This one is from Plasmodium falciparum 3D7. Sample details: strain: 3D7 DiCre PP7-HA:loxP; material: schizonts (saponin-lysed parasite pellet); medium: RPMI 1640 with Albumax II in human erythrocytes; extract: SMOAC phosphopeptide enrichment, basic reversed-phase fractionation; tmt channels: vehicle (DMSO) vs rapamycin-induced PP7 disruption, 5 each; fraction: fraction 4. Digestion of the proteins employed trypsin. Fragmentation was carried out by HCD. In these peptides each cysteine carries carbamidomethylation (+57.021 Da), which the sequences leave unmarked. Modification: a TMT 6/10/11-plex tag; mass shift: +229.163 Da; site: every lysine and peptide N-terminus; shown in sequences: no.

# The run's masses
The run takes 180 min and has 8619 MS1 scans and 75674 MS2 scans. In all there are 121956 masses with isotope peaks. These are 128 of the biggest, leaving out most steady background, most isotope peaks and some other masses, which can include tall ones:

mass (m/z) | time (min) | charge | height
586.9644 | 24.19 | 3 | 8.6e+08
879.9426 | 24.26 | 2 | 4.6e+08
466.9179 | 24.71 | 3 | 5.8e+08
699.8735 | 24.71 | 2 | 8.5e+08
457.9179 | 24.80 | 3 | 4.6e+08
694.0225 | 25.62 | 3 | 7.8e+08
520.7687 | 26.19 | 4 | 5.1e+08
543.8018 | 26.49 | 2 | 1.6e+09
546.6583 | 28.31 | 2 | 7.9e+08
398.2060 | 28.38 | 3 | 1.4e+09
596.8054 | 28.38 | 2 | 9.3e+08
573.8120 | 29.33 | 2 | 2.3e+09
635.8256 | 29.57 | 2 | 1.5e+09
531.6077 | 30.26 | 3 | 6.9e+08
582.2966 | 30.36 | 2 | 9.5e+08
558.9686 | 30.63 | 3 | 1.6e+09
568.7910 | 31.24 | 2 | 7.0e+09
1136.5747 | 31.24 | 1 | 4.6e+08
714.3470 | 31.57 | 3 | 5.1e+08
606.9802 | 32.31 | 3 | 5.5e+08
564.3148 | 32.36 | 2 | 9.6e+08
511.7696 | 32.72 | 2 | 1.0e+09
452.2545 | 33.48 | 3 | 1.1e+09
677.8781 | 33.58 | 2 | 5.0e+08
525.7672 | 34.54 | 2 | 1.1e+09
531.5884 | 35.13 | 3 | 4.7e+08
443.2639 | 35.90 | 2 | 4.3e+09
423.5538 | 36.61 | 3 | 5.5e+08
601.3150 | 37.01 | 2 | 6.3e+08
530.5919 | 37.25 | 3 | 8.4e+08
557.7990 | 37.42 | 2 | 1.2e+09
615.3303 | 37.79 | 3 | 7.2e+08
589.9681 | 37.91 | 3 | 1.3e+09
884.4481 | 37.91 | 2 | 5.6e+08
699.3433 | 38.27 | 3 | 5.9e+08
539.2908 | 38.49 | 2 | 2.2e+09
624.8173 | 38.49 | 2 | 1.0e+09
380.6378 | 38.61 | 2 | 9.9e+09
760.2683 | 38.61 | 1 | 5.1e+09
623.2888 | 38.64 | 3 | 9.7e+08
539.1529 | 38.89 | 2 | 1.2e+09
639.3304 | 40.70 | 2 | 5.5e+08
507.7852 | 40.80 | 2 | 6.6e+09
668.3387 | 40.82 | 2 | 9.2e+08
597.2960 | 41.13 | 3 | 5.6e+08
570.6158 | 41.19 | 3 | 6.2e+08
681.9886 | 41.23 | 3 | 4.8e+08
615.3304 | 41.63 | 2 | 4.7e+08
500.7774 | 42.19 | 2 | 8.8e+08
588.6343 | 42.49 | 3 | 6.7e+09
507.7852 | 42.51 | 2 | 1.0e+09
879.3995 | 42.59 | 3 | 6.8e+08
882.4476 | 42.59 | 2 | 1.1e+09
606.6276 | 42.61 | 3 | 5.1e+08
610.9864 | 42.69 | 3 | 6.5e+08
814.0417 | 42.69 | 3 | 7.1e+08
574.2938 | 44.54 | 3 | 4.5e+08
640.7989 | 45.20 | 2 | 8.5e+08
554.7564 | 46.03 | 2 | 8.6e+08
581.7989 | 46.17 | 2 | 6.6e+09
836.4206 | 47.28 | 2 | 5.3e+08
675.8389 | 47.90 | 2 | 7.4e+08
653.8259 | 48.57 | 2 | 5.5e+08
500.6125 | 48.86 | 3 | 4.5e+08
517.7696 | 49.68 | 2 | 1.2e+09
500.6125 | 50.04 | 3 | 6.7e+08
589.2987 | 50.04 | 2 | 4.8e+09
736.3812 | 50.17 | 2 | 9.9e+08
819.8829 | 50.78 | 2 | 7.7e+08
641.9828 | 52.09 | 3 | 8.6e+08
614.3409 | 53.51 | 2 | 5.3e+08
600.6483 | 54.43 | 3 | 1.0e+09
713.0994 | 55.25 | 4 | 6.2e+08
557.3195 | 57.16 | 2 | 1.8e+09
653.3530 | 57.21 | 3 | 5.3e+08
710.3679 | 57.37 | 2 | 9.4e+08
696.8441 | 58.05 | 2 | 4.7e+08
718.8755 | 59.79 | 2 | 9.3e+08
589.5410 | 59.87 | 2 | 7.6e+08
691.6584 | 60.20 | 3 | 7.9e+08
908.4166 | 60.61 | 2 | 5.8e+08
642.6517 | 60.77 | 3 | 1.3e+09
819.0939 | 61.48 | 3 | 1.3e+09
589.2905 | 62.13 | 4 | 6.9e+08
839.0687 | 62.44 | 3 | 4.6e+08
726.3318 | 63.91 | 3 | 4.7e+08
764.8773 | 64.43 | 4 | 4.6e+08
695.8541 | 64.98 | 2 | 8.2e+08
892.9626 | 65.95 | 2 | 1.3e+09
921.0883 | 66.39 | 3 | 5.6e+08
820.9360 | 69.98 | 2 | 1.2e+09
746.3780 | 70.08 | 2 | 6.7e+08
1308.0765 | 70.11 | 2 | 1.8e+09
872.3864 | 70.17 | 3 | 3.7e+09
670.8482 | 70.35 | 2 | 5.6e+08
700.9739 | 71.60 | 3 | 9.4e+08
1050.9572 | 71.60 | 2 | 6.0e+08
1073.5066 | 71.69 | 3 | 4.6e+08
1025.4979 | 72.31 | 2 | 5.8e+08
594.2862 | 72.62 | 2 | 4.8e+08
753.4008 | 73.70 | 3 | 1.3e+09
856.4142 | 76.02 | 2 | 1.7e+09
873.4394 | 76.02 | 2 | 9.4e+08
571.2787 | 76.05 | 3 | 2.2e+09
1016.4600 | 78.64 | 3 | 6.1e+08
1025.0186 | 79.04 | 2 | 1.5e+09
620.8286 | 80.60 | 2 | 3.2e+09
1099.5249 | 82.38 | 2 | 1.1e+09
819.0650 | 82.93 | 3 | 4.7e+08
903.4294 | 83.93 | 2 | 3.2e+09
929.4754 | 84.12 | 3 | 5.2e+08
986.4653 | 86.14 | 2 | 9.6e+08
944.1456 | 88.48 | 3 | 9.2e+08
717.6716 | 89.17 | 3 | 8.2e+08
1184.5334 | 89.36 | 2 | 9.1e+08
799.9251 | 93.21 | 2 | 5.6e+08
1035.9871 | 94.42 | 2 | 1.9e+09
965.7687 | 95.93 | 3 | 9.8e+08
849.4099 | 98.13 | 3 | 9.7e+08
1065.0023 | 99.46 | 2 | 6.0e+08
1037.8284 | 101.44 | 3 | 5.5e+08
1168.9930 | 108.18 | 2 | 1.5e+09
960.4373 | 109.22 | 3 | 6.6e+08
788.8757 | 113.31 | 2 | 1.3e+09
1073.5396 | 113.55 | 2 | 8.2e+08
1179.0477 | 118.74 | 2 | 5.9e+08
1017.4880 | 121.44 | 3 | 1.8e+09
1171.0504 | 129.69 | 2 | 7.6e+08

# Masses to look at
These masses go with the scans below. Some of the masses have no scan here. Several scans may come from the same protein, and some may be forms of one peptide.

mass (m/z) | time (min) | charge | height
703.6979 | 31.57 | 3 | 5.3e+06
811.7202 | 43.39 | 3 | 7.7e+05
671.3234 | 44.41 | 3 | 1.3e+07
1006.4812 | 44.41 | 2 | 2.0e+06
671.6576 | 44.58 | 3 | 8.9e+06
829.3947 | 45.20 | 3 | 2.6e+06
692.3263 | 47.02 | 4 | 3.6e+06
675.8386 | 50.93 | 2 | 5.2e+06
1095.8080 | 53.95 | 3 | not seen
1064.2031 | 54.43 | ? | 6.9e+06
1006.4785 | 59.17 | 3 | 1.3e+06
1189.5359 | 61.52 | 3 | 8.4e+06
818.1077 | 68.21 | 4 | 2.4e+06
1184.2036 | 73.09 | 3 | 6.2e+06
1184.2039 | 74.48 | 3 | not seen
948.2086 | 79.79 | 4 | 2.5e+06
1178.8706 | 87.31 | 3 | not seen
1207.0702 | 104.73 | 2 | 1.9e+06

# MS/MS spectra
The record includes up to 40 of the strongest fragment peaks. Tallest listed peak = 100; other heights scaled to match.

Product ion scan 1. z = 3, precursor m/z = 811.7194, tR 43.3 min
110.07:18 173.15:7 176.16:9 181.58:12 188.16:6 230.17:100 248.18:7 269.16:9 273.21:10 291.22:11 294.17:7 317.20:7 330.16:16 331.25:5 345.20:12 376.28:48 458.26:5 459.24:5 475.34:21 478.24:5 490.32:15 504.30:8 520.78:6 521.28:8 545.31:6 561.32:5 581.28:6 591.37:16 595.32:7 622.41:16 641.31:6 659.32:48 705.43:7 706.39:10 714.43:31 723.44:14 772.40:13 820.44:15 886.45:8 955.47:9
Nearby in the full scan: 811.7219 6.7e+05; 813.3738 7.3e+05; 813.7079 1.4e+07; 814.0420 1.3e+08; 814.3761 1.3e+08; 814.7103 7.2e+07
Candidates, best first:
1) NNHLNNS(ph)NNNDNHFVK 90%
Source protein: J domain-containing protein (PF3D7_1142100, Q8IHU4)
Assignments: {"imm(H)": 110.07, "intact tag": 230.17, "y1": 376.28, "b2": 458.26, "y2": 475.34, "b3": 595.32, "y3": 622.41}

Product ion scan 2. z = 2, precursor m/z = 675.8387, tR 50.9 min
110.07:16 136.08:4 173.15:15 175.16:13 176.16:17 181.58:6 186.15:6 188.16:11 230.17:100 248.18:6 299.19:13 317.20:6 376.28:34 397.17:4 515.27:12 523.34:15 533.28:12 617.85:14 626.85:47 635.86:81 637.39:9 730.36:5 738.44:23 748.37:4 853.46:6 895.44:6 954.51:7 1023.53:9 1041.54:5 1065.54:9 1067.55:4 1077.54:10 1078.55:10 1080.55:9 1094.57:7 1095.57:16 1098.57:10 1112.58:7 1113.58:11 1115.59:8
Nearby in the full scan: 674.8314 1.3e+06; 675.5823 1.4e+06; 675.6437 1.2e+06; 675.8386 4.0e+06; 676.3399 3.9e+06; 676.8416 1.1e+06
Candidates, best first:
1) S(ph)TDTNFK 98%
Source protein: J domain-containing protein (PF3D7_1142100, Q8IHU4)
Assignments: {"intact tag": 230.17, "y1": 376.28, "b1": 397.17, "b3-H3PO4": 515.27, "y2": 523.34, "precursor-H3PO4(2+)": 626.85, "y3": 637.39, "b5-H3PO4": 730.36, "y4": 738.44, "y5": 853.46, "y6": 954.51}

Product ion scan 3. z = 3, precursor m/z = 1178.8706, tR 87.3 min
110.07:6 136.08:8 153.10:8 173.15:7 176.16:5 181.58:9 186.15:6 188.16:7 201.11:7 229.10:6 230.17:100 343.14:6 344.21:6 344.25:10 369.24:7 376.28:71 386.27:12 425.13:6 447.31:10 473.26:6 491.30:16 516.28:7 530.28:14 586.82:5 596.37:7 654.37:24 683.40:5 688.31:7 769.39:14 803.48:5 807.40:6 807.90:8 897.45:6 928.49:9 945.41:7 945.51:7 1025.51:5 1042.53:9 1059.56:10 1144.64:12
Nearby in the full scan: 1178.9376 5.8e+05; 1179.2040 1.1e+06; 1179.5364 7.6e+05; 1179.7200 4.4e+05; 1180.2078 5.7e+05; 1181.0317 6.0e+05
Candidates, best first:
1) RINSMNNLQS(ph)EDLNNDPMNQQDYDK 90%
Source protein: J domain-containing protein (PF3D7_1142100, Q8IHU4)
Assignments: {"imm(Y)": 136.08, "int PM-CO": 201.11, "int PM": 229.10, "intact tag": 230.17, "int PMN": 343.14, "y1": 376.28, "b1": 386.27, "b6(2+)": 473.26, "y2": 491.30, "b7(2+)": 530.28, "b8(2+)": 586.82, "b3-NH3": 596.37, "y3": 654.37, "b4-NH3": 683.40, "y4": 769.39, "b12-H3PO4(2+)": 807.40, "b12-H3PO4(2+) 13C": 807.90, "y5": 897.45, "b6-NH3": 928.49, "b6": 945.51, "y6": 1025.51, "b7-NH3": 1042.53, "b7": 1059.56}

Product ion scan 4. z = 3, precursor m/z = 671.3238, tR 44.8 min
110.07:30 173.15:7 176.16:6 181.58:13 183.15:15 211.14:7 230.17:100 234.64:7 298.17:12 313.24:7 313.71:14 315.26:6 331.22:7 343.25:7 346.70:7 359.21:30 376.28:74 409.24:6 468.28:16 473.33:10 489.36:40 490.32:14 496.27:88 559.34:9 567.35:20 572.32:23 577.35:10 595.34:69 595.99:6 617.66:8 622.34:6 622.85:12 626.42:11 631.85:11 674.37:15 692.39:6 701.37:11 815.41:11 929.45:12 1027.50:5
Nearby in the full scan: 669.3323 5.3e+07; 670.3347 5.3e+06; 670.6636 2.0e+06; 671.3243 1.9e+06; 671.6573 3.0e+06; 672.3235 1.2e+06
Candidates, best first:
1) EHVPLS(ph)SNM(ox)DSNK 55%
2) EHVPLSS(ph)NM(ox)DSNK 30%
3) EHVPLSSNM(ox)DS(ph)NK 15%
The peaks do not settle the modification site.
Source protein: J domain-containing protein (PF3D7_1142100, Q8IHU4)
Assignments (first sequence): {"imm(H)": 110.07, "int PL-CO": 183.15, "int PL": 211.14, "intact tag": 230.17, "b3(2+)": 298.17, "a1": 331.22, "b4(2+)": 346.70, "b1": 359.21, "y1": 376.28, "a2": 468.28, "y2": 490.32, "b2": 496.27, "y3-H2O": 559.34, "a3": 567.35, "y3": 577.35, "b3": 595.34, "y4-H2O": 674.37}

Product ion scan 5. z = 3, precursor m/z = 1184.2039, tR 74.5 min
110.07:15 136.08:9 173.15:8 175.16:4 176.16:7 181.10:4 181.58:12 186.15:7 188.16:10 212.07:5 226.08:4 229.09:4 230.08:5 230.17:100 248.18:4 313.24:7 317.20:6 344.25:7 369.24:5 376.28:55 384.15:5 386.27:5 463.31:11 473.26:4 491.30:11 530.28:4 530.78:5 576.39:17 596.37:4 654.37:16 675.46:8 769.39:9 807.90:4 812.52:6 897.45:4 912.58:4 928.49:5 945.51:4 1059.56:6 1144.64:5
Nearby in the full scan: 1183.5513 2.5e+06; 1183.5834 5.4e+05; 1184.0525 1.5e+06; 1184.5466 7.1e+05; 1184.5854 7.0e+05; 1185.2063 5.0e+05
Against scan 3, the neutral mass is about 16.00 Da heavier. Shared peaks include that scan's b6(2+), b7, b7(2+), y1, y2, y3, y4 and y5.
Candidates, best first:
1) RINSMNNLQS(ph)EDLNNDPM(ox)NQQDYDK 90%
Source protein: J domain-containing protein (PF3D7_1142100, Q8IHU4)
Assignments: {"imm(Y)": 136.08, "intact tag": 230.17, "y1": 376.28, "b1": 386.27, "b6(2+)": 473.26, "y2": 491.30, "b7(2+)": 530.28, "b7(2+) 13C": 530.78, "b3-NH3": 596.37, "y3": 654.37, "y4": 769.39, "y5": 897.45, "b6-NH3": 928.49, "b6": 945.51, "b7": 1059.56}

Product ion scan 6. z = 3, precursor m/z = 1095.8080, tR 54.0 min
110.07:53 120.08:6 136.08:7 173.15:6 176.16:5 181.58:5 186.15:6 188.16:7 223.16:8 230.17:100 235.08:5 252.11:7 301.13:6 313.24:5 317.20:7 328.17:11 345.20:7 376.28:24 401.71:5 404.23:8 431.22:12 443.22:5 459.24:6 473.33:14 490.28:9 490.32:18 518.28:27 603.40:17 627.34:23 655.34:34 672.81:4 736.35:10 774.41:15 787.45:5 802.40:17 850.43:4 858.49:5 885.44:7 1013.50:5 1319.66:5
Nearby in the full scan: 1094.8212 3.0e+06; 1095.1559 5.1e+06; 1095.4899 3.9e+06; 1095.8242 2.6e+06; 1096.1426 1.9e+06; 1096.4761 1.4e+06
Candidates, best first:
1) SSNHFM(ox)QSNENHIYNNS(ph)AS(ph)DINK 30%
2) SSNHFM(ox)QSNENHIY(ph)NNSAS(ph)DINK 30%
3) SSNHFM(ox)QS(ph)NENHIYNNSAS(ph)DINK 25%
The peaks do not settle the modification site.
Source protein: J domain-containing protein (PF3D7_1142100, Q8IHU4)
Assignments (first sequence): {"imm(H)": 110.07, "imm(F)": 120.08, "imm(Y)": 136.08, "intact tag": 230.17, "int NH": 252.11, "b1": 317.20, "b4(2+)": 328.17, "y1": 376.28, "b5(2+)": 401.71, "b2": 404.23, "a3": 490.28, "y2": 490.32, "b3": 518.28, "y3": 603.40, "a4": 627.34, "b4": 655.34, "a5": 774.41, "y5-H3PO4": 787.45, "b5": 802.40, "y6-H3PO4": 858.49, "b6-CH4SO": 885.44, "b7-CH4SO": 1013.50}

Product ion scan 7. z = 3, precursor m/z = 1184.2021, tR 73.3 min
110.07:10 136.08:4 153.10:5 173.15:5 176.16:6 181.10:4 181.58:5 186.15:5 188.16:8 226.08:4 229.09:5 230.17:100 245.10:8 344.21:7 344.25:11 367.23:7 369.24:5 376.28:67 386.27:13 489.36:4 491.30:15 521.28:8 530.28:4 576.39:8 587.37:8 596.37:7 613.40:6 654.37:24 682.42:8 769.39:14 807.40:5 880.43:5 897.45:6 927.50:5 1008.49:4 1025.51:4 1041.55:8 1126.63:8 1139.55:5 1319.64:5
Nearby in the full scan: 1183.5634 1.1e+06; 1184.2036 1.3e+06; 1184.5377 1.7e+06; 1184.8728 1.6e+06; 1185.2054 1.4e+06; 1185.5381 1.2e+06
Same precursor as scan 5. A modification may sit on another residue here, which would move the fragments between the two sites. Recurring here: that scan's b1, y1, y2, y3, y4 and y5.
Candidates, best first:
1) RINS(ph)MNNLQSEDLNNDPM(ox)NQQDYDK 95%
2) RINSMNNLQS(ph)EDLNNDPM(ox)NQQDYDK 5%
The peaks do not settle the modification site.
Source protein: J domain-containing protein (PF3D7_1142100, Q8IHU4)
Assignments (first sequence): {"imm(Y)": 136.08, "int NN": 229.09, "intact tag": 230.17, "int PM(ox)": 245.10, "y1": 376.28, "b1": 386.27, "y2": 491.30, "b7-H3PO4(2+)": 521.28, "b3-NH3": 596.37, "b3": 613.40, "y3": 654.37, "b4-H3PO4": 682.42, "y4": 769.39, "b12-H3PO4(2+)": 807.40, "y5-NH3": 880.43, "y5": 897.45, "b6-H3PO4": 927.50, "y6-NH3": 1008.49, "y6": 1025.51, "b7-H3PO4": 1041.55, "y7": 1139.55, "y9-CH4SO": 1319.64}

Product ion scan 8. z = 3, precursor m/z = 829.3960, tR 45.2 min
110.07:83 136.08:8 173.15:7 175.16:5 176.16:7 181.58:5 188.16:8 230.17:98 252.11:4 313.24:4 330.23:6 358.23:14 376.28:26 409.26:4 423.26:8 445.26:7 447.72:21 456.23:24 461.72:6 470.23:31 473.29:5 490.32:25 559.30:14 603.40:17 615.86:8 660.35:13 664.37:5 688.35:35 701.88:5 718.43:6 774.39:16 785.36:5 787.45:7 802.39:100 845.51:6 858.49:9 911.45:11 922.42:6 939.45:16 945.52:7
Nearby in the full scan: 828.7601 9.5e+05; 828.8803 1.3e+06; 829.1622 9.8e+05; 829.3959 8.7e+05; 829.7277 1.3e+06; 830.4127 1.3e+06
Candidates, best first:
1) QSNENHIYNNSAS(ph)DINK 95%
Source protein: J domain-containing protein (PF3D7_1142100, Q8IHU4)
Assignments: {"imm(H)": 110.07, "imm(Y)": 136.08, "intact tag": 230.17, "int NH": 252.11, "a1": 330.23, "b1": 358.23, "y1": 376.28, "b2": 445.26, "b6-NH3(2+)": 461.72, "b6(2+)": 470.23, "y2-NH3": 473.29, "y2": 490.32, "b3": 559.30, "y3": 603.40, "a4": 660.35, "b4": 688.35, "y4": 718.43, "a5": 774.39, "b5-NH3": 785.36, "y5-H3PO4": 787.45, "b5": 802.39, "y6-H3PO4": 858.49, "a6": 911.45, "b6-NH3": 922.42, "b6": 939.45, "y7-H3PO4": 945.52}

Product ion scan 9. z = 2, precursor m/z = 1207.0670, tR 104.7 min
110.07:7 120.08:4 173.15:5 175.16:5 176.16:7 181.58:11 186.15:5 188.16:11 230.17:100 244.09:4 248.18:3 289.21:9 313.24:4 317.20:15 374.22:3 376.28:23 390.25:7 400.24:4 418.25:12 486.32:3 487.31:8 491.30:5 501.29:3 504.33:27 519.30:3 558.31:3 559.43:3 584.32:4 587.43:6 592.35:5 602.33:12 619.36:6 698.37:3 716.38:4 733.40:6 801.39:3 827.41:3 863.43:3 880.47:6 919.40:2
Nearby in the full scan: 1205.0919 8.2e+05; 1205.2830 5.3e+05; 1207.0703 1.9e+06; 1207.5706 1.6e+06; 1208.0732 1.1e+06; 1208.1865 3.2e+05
Candidates, best first:
1) STTTNEFS(ph)ENIFNDQK 85%
2) STTT(ph)NEFSENIFNDQK 10%
The peaks do not settle the modification site.
Source protein: J domain-containing protein (PF3D7_1142100, Q8IHU4)
Assignments (first sequence): {"imm(F)": 120.08, "intact tag": 230.17, "int NE": 244.09, "a1": 289.21, "b1": 317.20, "y1": 376.28, "a2": 390.25, "b2-H2O": 400.24, "b2": 418.25, "y2-H2O": 486.32, "y2-NH3": 487.31, "a3": 491.30, "b3-H2O": 501.29, "y2": 504.33, "b3": 519.30, "b4-H2O": 602.33, "y3": 619.36, "b5-H2O": 716.38, "y4": 733.40, "b6": 863.43, "y5": 880.47}

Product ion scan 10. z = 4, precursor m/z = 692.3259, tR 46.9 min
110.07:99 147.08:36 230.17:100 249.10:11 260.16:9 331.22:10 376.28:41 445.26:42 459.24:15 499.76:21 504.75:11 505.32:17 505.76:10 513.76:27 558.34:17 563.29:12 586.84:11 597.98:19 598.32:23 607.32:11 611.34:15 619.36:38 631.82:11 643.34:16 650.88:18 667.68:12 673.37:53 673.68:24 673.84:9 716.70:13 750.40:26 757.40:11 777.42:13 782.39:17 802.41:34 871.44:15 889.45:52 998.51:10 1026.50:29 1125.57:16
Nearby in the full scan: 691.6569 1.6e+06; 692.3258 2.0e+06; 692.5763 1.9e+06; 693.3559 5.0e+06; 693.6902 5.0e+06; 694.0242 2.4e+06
Candidates, best first:
1) TNIDESHVHTNKS(ph)DEM(ox)NLQ 65%
2) TNIDESHVHT(ph)NKSDEM(ox)NLQ 35%
The peaks do not settle the modification site.
Source protein: J domain-containing protein (PF3D7_1142100, Q8IHU4)
Assignments (first sequence): {"imm(H)": 110.07, "y1": 147.08, "intact tag": 230.17, "y2": 260.16, "b1": 331.22, "b2": 445.26, "b7-H2O(2+)": 504.75, "b7(2+)": 513.76, "b3": 558.34, "b8(2+)": 563.29, "b9(2+)": 631.82, "b4": 673.37, "b10-NH3(2+)": 673.84, "b5": 802.41, "b6-H2O": 871.44, "b6": 889.45, "a7": 998.51, "b7": 1026.50, "b8": 1125.57}

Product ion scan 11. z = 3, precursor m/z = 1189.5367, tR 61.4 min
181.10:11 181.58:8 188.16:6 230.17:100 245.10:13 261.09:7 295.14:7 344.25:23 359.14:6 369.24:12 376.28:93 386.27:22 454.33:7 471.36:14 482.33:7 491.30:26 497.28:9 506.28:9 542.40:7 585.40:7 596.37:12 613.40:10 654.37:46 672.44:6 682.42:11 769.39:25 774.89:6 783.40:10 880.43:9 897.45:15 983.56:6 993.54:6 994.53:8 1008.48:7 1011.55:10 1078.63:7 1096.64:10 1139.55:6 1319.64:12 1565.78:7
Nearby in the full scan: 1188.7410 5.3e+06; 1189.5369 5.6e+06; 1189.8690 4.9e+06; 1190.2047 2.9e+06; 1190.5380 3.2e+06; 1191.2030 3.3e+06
Relative to scan 5, the neutral mass is about 16.00 Da heavier. Recurring here: scan 5's b1, y1, y2, y3, y4 and y5.
Candidates, best first:
1) RINSM(ox)NNLQS(ph)EDLNNDPM(ox)NQQDYDK 60%
2) RINS(ph)M(ox)NNLQSEDLNNDPM(ox)NQQDYDK 30%
The peaks do not settle the modification site.
Source protein: J domain-containing protein (PF3D7_1142100, Q8IHU4)
Assignments (first sequence): {"intact tag": 230.17, "int PM(ox)": 245.10, "int PM(ox)N": 359.14, "y1": 376.28, "b1": 386.27, "a2": 471.36, "b2-NH3": 482.33, "y2": 491.30, "a3": 585.40, "b3-NH3": 596.37, "b3": 613.40, "y3": 654.37, "b4-H2O": 682.42, "y4": 769.39, "y5-NH3": 880.43, "y5": 897.45, "y6-NH3": 1008.48, "b7-CH4SO": 1011.55, "y7": 1139.55, "y9-CH4SO": 1319.64}

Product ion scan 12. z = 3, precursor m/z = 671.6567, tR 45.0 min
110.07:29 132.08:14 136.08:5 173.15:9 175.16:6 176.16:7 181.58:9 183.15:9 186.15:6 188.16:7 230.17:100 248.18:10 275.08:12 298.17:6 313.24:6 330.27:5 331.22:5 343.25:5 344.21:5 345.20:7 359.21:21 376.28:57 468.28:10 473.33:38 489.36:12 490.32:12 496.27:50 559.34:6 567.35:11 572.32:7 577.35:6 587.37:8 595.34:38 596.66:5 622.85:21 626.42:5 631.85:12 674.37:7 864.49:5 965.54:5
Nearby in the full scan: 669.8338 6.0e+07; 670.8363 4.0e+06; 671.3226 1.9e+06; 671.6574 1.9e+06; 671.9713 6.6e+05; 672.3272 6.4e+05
Candidates, best first:
1) EHVPLS(ph)SNM(ox)DSNK selected as M+1 35%
2) EHVPLSS(ph)NM(ox)DSNK selected as M+1 20%
3) EHVPLSSNM(ox)DS(ph)NK selected as M+1 15%
The peaks do not settle the modification site.
Source protein: J domain-containing protein (PF3D7_1142100, Q8IHU4), if the peptide is right
Assignments (first sequence): {"imm(H)": 110.07, "intact tag": 230.17, "b3(2+)": 298.17, "a1": 331.22, "b1": 359.21, "y1": 376.28, "a2": 468.28, "y2": 490.32, "b2": 496.27, "y3-H2O": 559.34, "a3": 567.35, "y3": 577.35, "b3": 595.34, "y4-H2O": 674.37}

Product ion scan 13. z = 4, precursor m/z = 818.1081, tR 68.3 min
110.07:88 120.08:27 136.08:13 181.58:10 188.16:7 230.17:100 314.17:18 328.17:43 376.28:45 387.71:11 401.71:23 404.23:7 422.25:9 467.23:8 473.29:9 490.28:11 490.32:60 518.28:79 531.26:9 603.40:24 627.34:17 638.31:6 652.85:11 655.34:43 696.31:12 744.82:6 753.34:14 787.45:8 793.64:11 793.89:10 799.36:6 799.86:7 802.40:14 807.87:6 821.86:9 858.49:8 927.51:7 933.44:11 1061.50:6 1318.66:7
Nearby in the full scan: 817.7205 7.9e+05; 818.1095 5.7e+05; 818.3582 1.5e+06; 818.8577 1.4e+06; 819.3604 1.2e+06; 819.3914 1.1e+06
Against scan 8, the neutral mass is about 783.24 Da heavier. Shared peaks include that scan's y1, y2 and y3.
Candidates, best first:
1) SSNHFMQSNENHIYNNS(ph)AS(ph)DINK 60%
2) SSNHFMQSNENHIY(ph)NNSAS(ph)DINK 40%
The peaks do not settle the modification site.
Source protein: J domain-containing protein (PF3D7_1142100, Q8IHU4)
Assignments (first sequence): {"imm(H)": 110.07, "imm(F)": 120.08, "imm(Y)": 136.08, "intact tag": 230.17, "b4(2+)": 328.17, "y1": 376.28, "b5(2+)": 401.71, "b2": 404.23, "b6(2+)": 467.23, "y2-NH3": 473.29, "a3": 490.28, "y2": 490.32, "b3": 518.28, "b7(2+)": 531.26, "y3": 603.40, "a4": 627.34, "b4-NH3": 638.31, "b4": 655.34, "b10(2+)": 696.31, "b11-NH3(2+)": 744.82, "b11(2+)": 753.34, "y5-H3PO4": 787.45, "b5": 802.40, "b12(2+)": 821.86, "y6-H3PO4": 858.49, "b6": 933.44, "b7": 1061.50}

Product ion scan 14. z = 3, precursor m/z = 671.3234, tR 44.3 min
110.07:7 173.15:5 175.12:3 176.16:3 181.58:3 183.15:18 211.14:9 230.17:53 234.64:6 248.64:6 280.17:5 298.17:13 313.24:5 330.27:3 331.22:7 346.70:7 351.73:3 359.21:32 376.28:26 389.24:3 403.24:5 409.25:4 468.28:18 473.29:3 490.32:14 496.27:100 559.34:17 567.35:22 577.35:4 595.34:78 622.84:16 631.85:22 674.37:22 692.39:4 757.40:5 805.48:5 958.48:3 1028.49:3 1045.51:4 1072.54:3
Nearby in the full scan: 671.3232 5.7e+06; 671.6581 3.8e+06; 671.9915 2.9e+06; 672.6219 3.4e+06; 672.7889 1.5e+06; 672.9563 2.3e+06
Candidates, best first:
1) EHVPLSSNM(ox)DS(ph)NK 90%
Source protein: J domain-containing protein (PF3D7_1142100, Q8IHU4)
Assignments: {"imm(H)": 110.07, "int PL-CO": 183.15, "int PL": 211.14, "intact tag": 230.17, "b2(2+)": 248.64, "b3(2+)": 298.17, "a1": 331.22, "b4(2+)": 346.70, "b1": 359.21, "y1": 376.28, "b5(2+)": 403.24, "a2": 468.28, "y2-NH3": 473.29, "y2": 490.32, "b2": 496.27, "y3-H3PO4": 559.34, "a3": 567.35, "b3": 595.34, "y4-H3PO4": 674.37, "b4": 692.39, "b5": 805.48}

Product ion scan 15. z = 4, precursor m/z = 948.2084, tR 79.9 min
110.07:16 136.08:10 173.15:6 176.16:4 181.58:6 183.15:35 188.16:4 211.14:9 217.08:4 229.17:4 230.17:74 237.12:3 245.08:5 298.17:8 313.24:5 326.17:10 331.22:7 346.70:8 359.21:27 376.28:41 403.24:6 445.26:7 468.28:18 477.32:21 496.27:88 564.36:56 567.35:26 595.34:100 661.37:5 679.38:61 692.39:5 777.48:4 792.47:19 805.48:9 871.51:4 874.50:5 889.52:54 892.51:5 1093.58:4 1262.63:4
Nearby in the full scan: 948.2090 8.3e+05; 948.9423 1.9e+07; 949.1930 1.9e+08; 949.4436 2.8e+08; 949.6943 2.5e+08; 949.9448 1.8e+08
Compared with scan 14, this peptide measures about 1777.86 Da heavier. Shared peaks include that scan's b2, b3, b3(2+), b4, b4(2+), b5, b5(2+) and y1.
Candidates, best first:
1) EHVPLSSNM(ox)DS(ph)NKGNTYVDEEPIDSTK 50%
2) EHVPLSSNM(ox)DSNKGNT(ph)YVDEEPIDSTK 30%
3) EHVPLSS(ph)NM(ox)DSNKGNTYVDEEPIDSTK 15%
The peaks do not settle the modification site.
Source protein: J domain-containing protein (PF3D7_1142100, Q8IHU4)
Assignments (first sequence): {"imm(H)": 110.07, "imm(Y)": 136.08, "int PL-CO": 183.15, "int PL": 211.14, "int DE-CO": 217.08, "intact tag": 230.17, "int DE": 245.08, "b3(2+)": 298.17, "int PID": 326.17, "a1": 331.22, "b4(2+)": 346.70, "b1": 359.21, "y1": 376.28, "b5(2+)": 403.24, "y6(2+)": 445.26, "a2": 468.28, "y2": 477.32, "b2": 496.27, "y3": 564.36, "a3": 567.35, "b3": 595.34, "y4-H2O": 661.37, "y4": 679.38, "b4": 692.39, "a5": 777.48, "y5": 792.47, "b5": 805.48, "y6-H2O": 871.51, "b6-H2O": 874.50, "y6": 889.52, "b6": 892.51, "b8": 1093.58, "y9": 1262.63}

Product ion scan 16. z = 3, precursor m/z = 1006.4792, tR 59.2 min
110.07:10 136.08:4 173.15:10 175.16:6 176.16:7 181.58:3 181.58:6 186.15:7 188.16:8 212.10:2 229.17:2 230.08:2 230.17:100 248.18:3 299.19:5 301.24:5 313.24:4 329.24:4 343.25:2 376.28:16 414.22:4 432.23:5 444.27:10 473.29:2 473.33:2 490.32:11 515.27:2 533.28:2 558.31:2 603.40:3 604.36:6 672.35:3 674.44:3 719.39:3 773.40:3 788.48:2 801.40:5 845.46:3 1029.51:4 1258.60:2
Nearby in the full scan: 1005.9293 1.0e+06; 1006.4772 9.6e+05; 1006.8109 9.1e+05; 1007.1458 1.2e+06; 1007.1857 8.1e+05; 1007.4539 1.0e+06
Candidates, best first:
1) S(ph)DEM(ox)NLQADRPNQQNYNALNK 50%
2) SDEM(ox)NLQADRPNQQNY(ph)NALNK 40%
The peaks do not settle the modification site.
Source protein: J domain-containing protein (PF3D7_1142100, Q8IHU4)
Assignments (first sequence): {"imm(Y)": 136.08, "intact tag": 230.17, "y1": 376.28, "b2-H3PO4": 414.22, "y2-NH3": 473.29, "y2": 490.32, "y3": 603.40, "y4": 674.44, "y5": 788.48}

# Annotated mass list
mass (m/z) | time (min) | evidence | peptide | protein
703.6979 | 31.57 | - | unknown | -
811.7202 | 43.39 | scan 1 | NNHLNNS(ph)NNNDNHFVK | J domain-containing protein (Q8IHU4)
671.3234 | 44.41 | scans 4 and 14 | EHVPLSSNM(ox)DS(ph)NK | J domain-containing protein (Q8IHU4)
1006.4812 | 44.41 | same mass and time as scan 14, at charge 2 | EHVPLSSNM(ox)DS(ph)NK | J domain-containing protein (Q8IHU4)
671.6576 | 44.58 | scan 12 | EHVPLS(ph)SNM(ox)DSNK selected as M+1 (only a guess) | J domain-containing protein (Q8IHU4), if the peptide is right
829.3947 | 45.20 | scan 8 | QSNENHIYNNSAS(ph)DINK | J domain-containing protein (Q8IHU4)
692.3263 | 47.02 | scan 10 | TNIDESHVHTNKS(ph)DEM(ox)NLQ (site uncertain) | J domain-containing protein (Q8IHU4)
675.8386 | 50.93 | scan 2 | S(ph)TDTNFK | J domain-containing protein (Q8IHU4)
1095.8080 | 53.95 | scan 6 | SSNHFM(ox)QSNENHIYNNS(ph)AS(ph)DINK (site uncertain) | J domain-containing protein (Q8IHU4)
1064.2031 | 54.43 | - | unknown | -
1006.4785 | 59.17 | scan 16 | S(ph)DEM(ox)NLQADRPNQQNYNALNK (site uncertain) | J domain-containing protein (Q8IHU4)
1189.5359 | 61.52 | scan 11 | RINSM(ox)NNLQS(ph)EDLNNDPM(ox)NQQDYDK (site uncertain) | J domain-containing protein (Q8IHU4)
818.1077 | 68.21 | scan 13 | SSNHFMQSNENHIYNNS(ph)AS(ph)DINK (site uncertain) | J domain-containing protein (Q8IHU4)
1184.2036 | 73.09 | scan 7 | RINS(ph)MNNLQSEDLNNDPM(ox)NQQDYDK (site uncertain) | J domain-containing protein (Q8IHU4)
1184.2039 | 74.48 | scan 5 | RINSMNNLQS(ph)EDLNNDPM(ox)NQQDYDK | J domain-containing protein (Q8IHU4)
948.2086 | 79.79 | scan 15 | EHVPLSSNM(ox)DS(ph)NKGNTYVDEEPIDSTK (site uncertain) | J domain-containing protein (Q8IHU4)
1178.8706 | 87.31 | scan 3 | RINSMNNLQS(ph)EDLNNDPMNQQDYDK | J domain-containing protein (Q8IHU4)
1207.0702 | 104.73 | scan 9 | STTTNEFS(ph)ENIFNDQK (site uncertain) | J domain-containing protein (Q8IHU4)

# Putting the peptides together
- Scans 1, 2, 3, 4, 5, 6, 7, 8, 9, 10, 11, 13, 14, 15 and 16: 10 peptides of J domain-containing protein (PF3D7_1142100, Q8IHU4). These scans cover residues 569-593, 1464-1470, 1540-1562, 1736-1784 and 1787-1829 of its 2738 residues. Scan 12 may belong here too.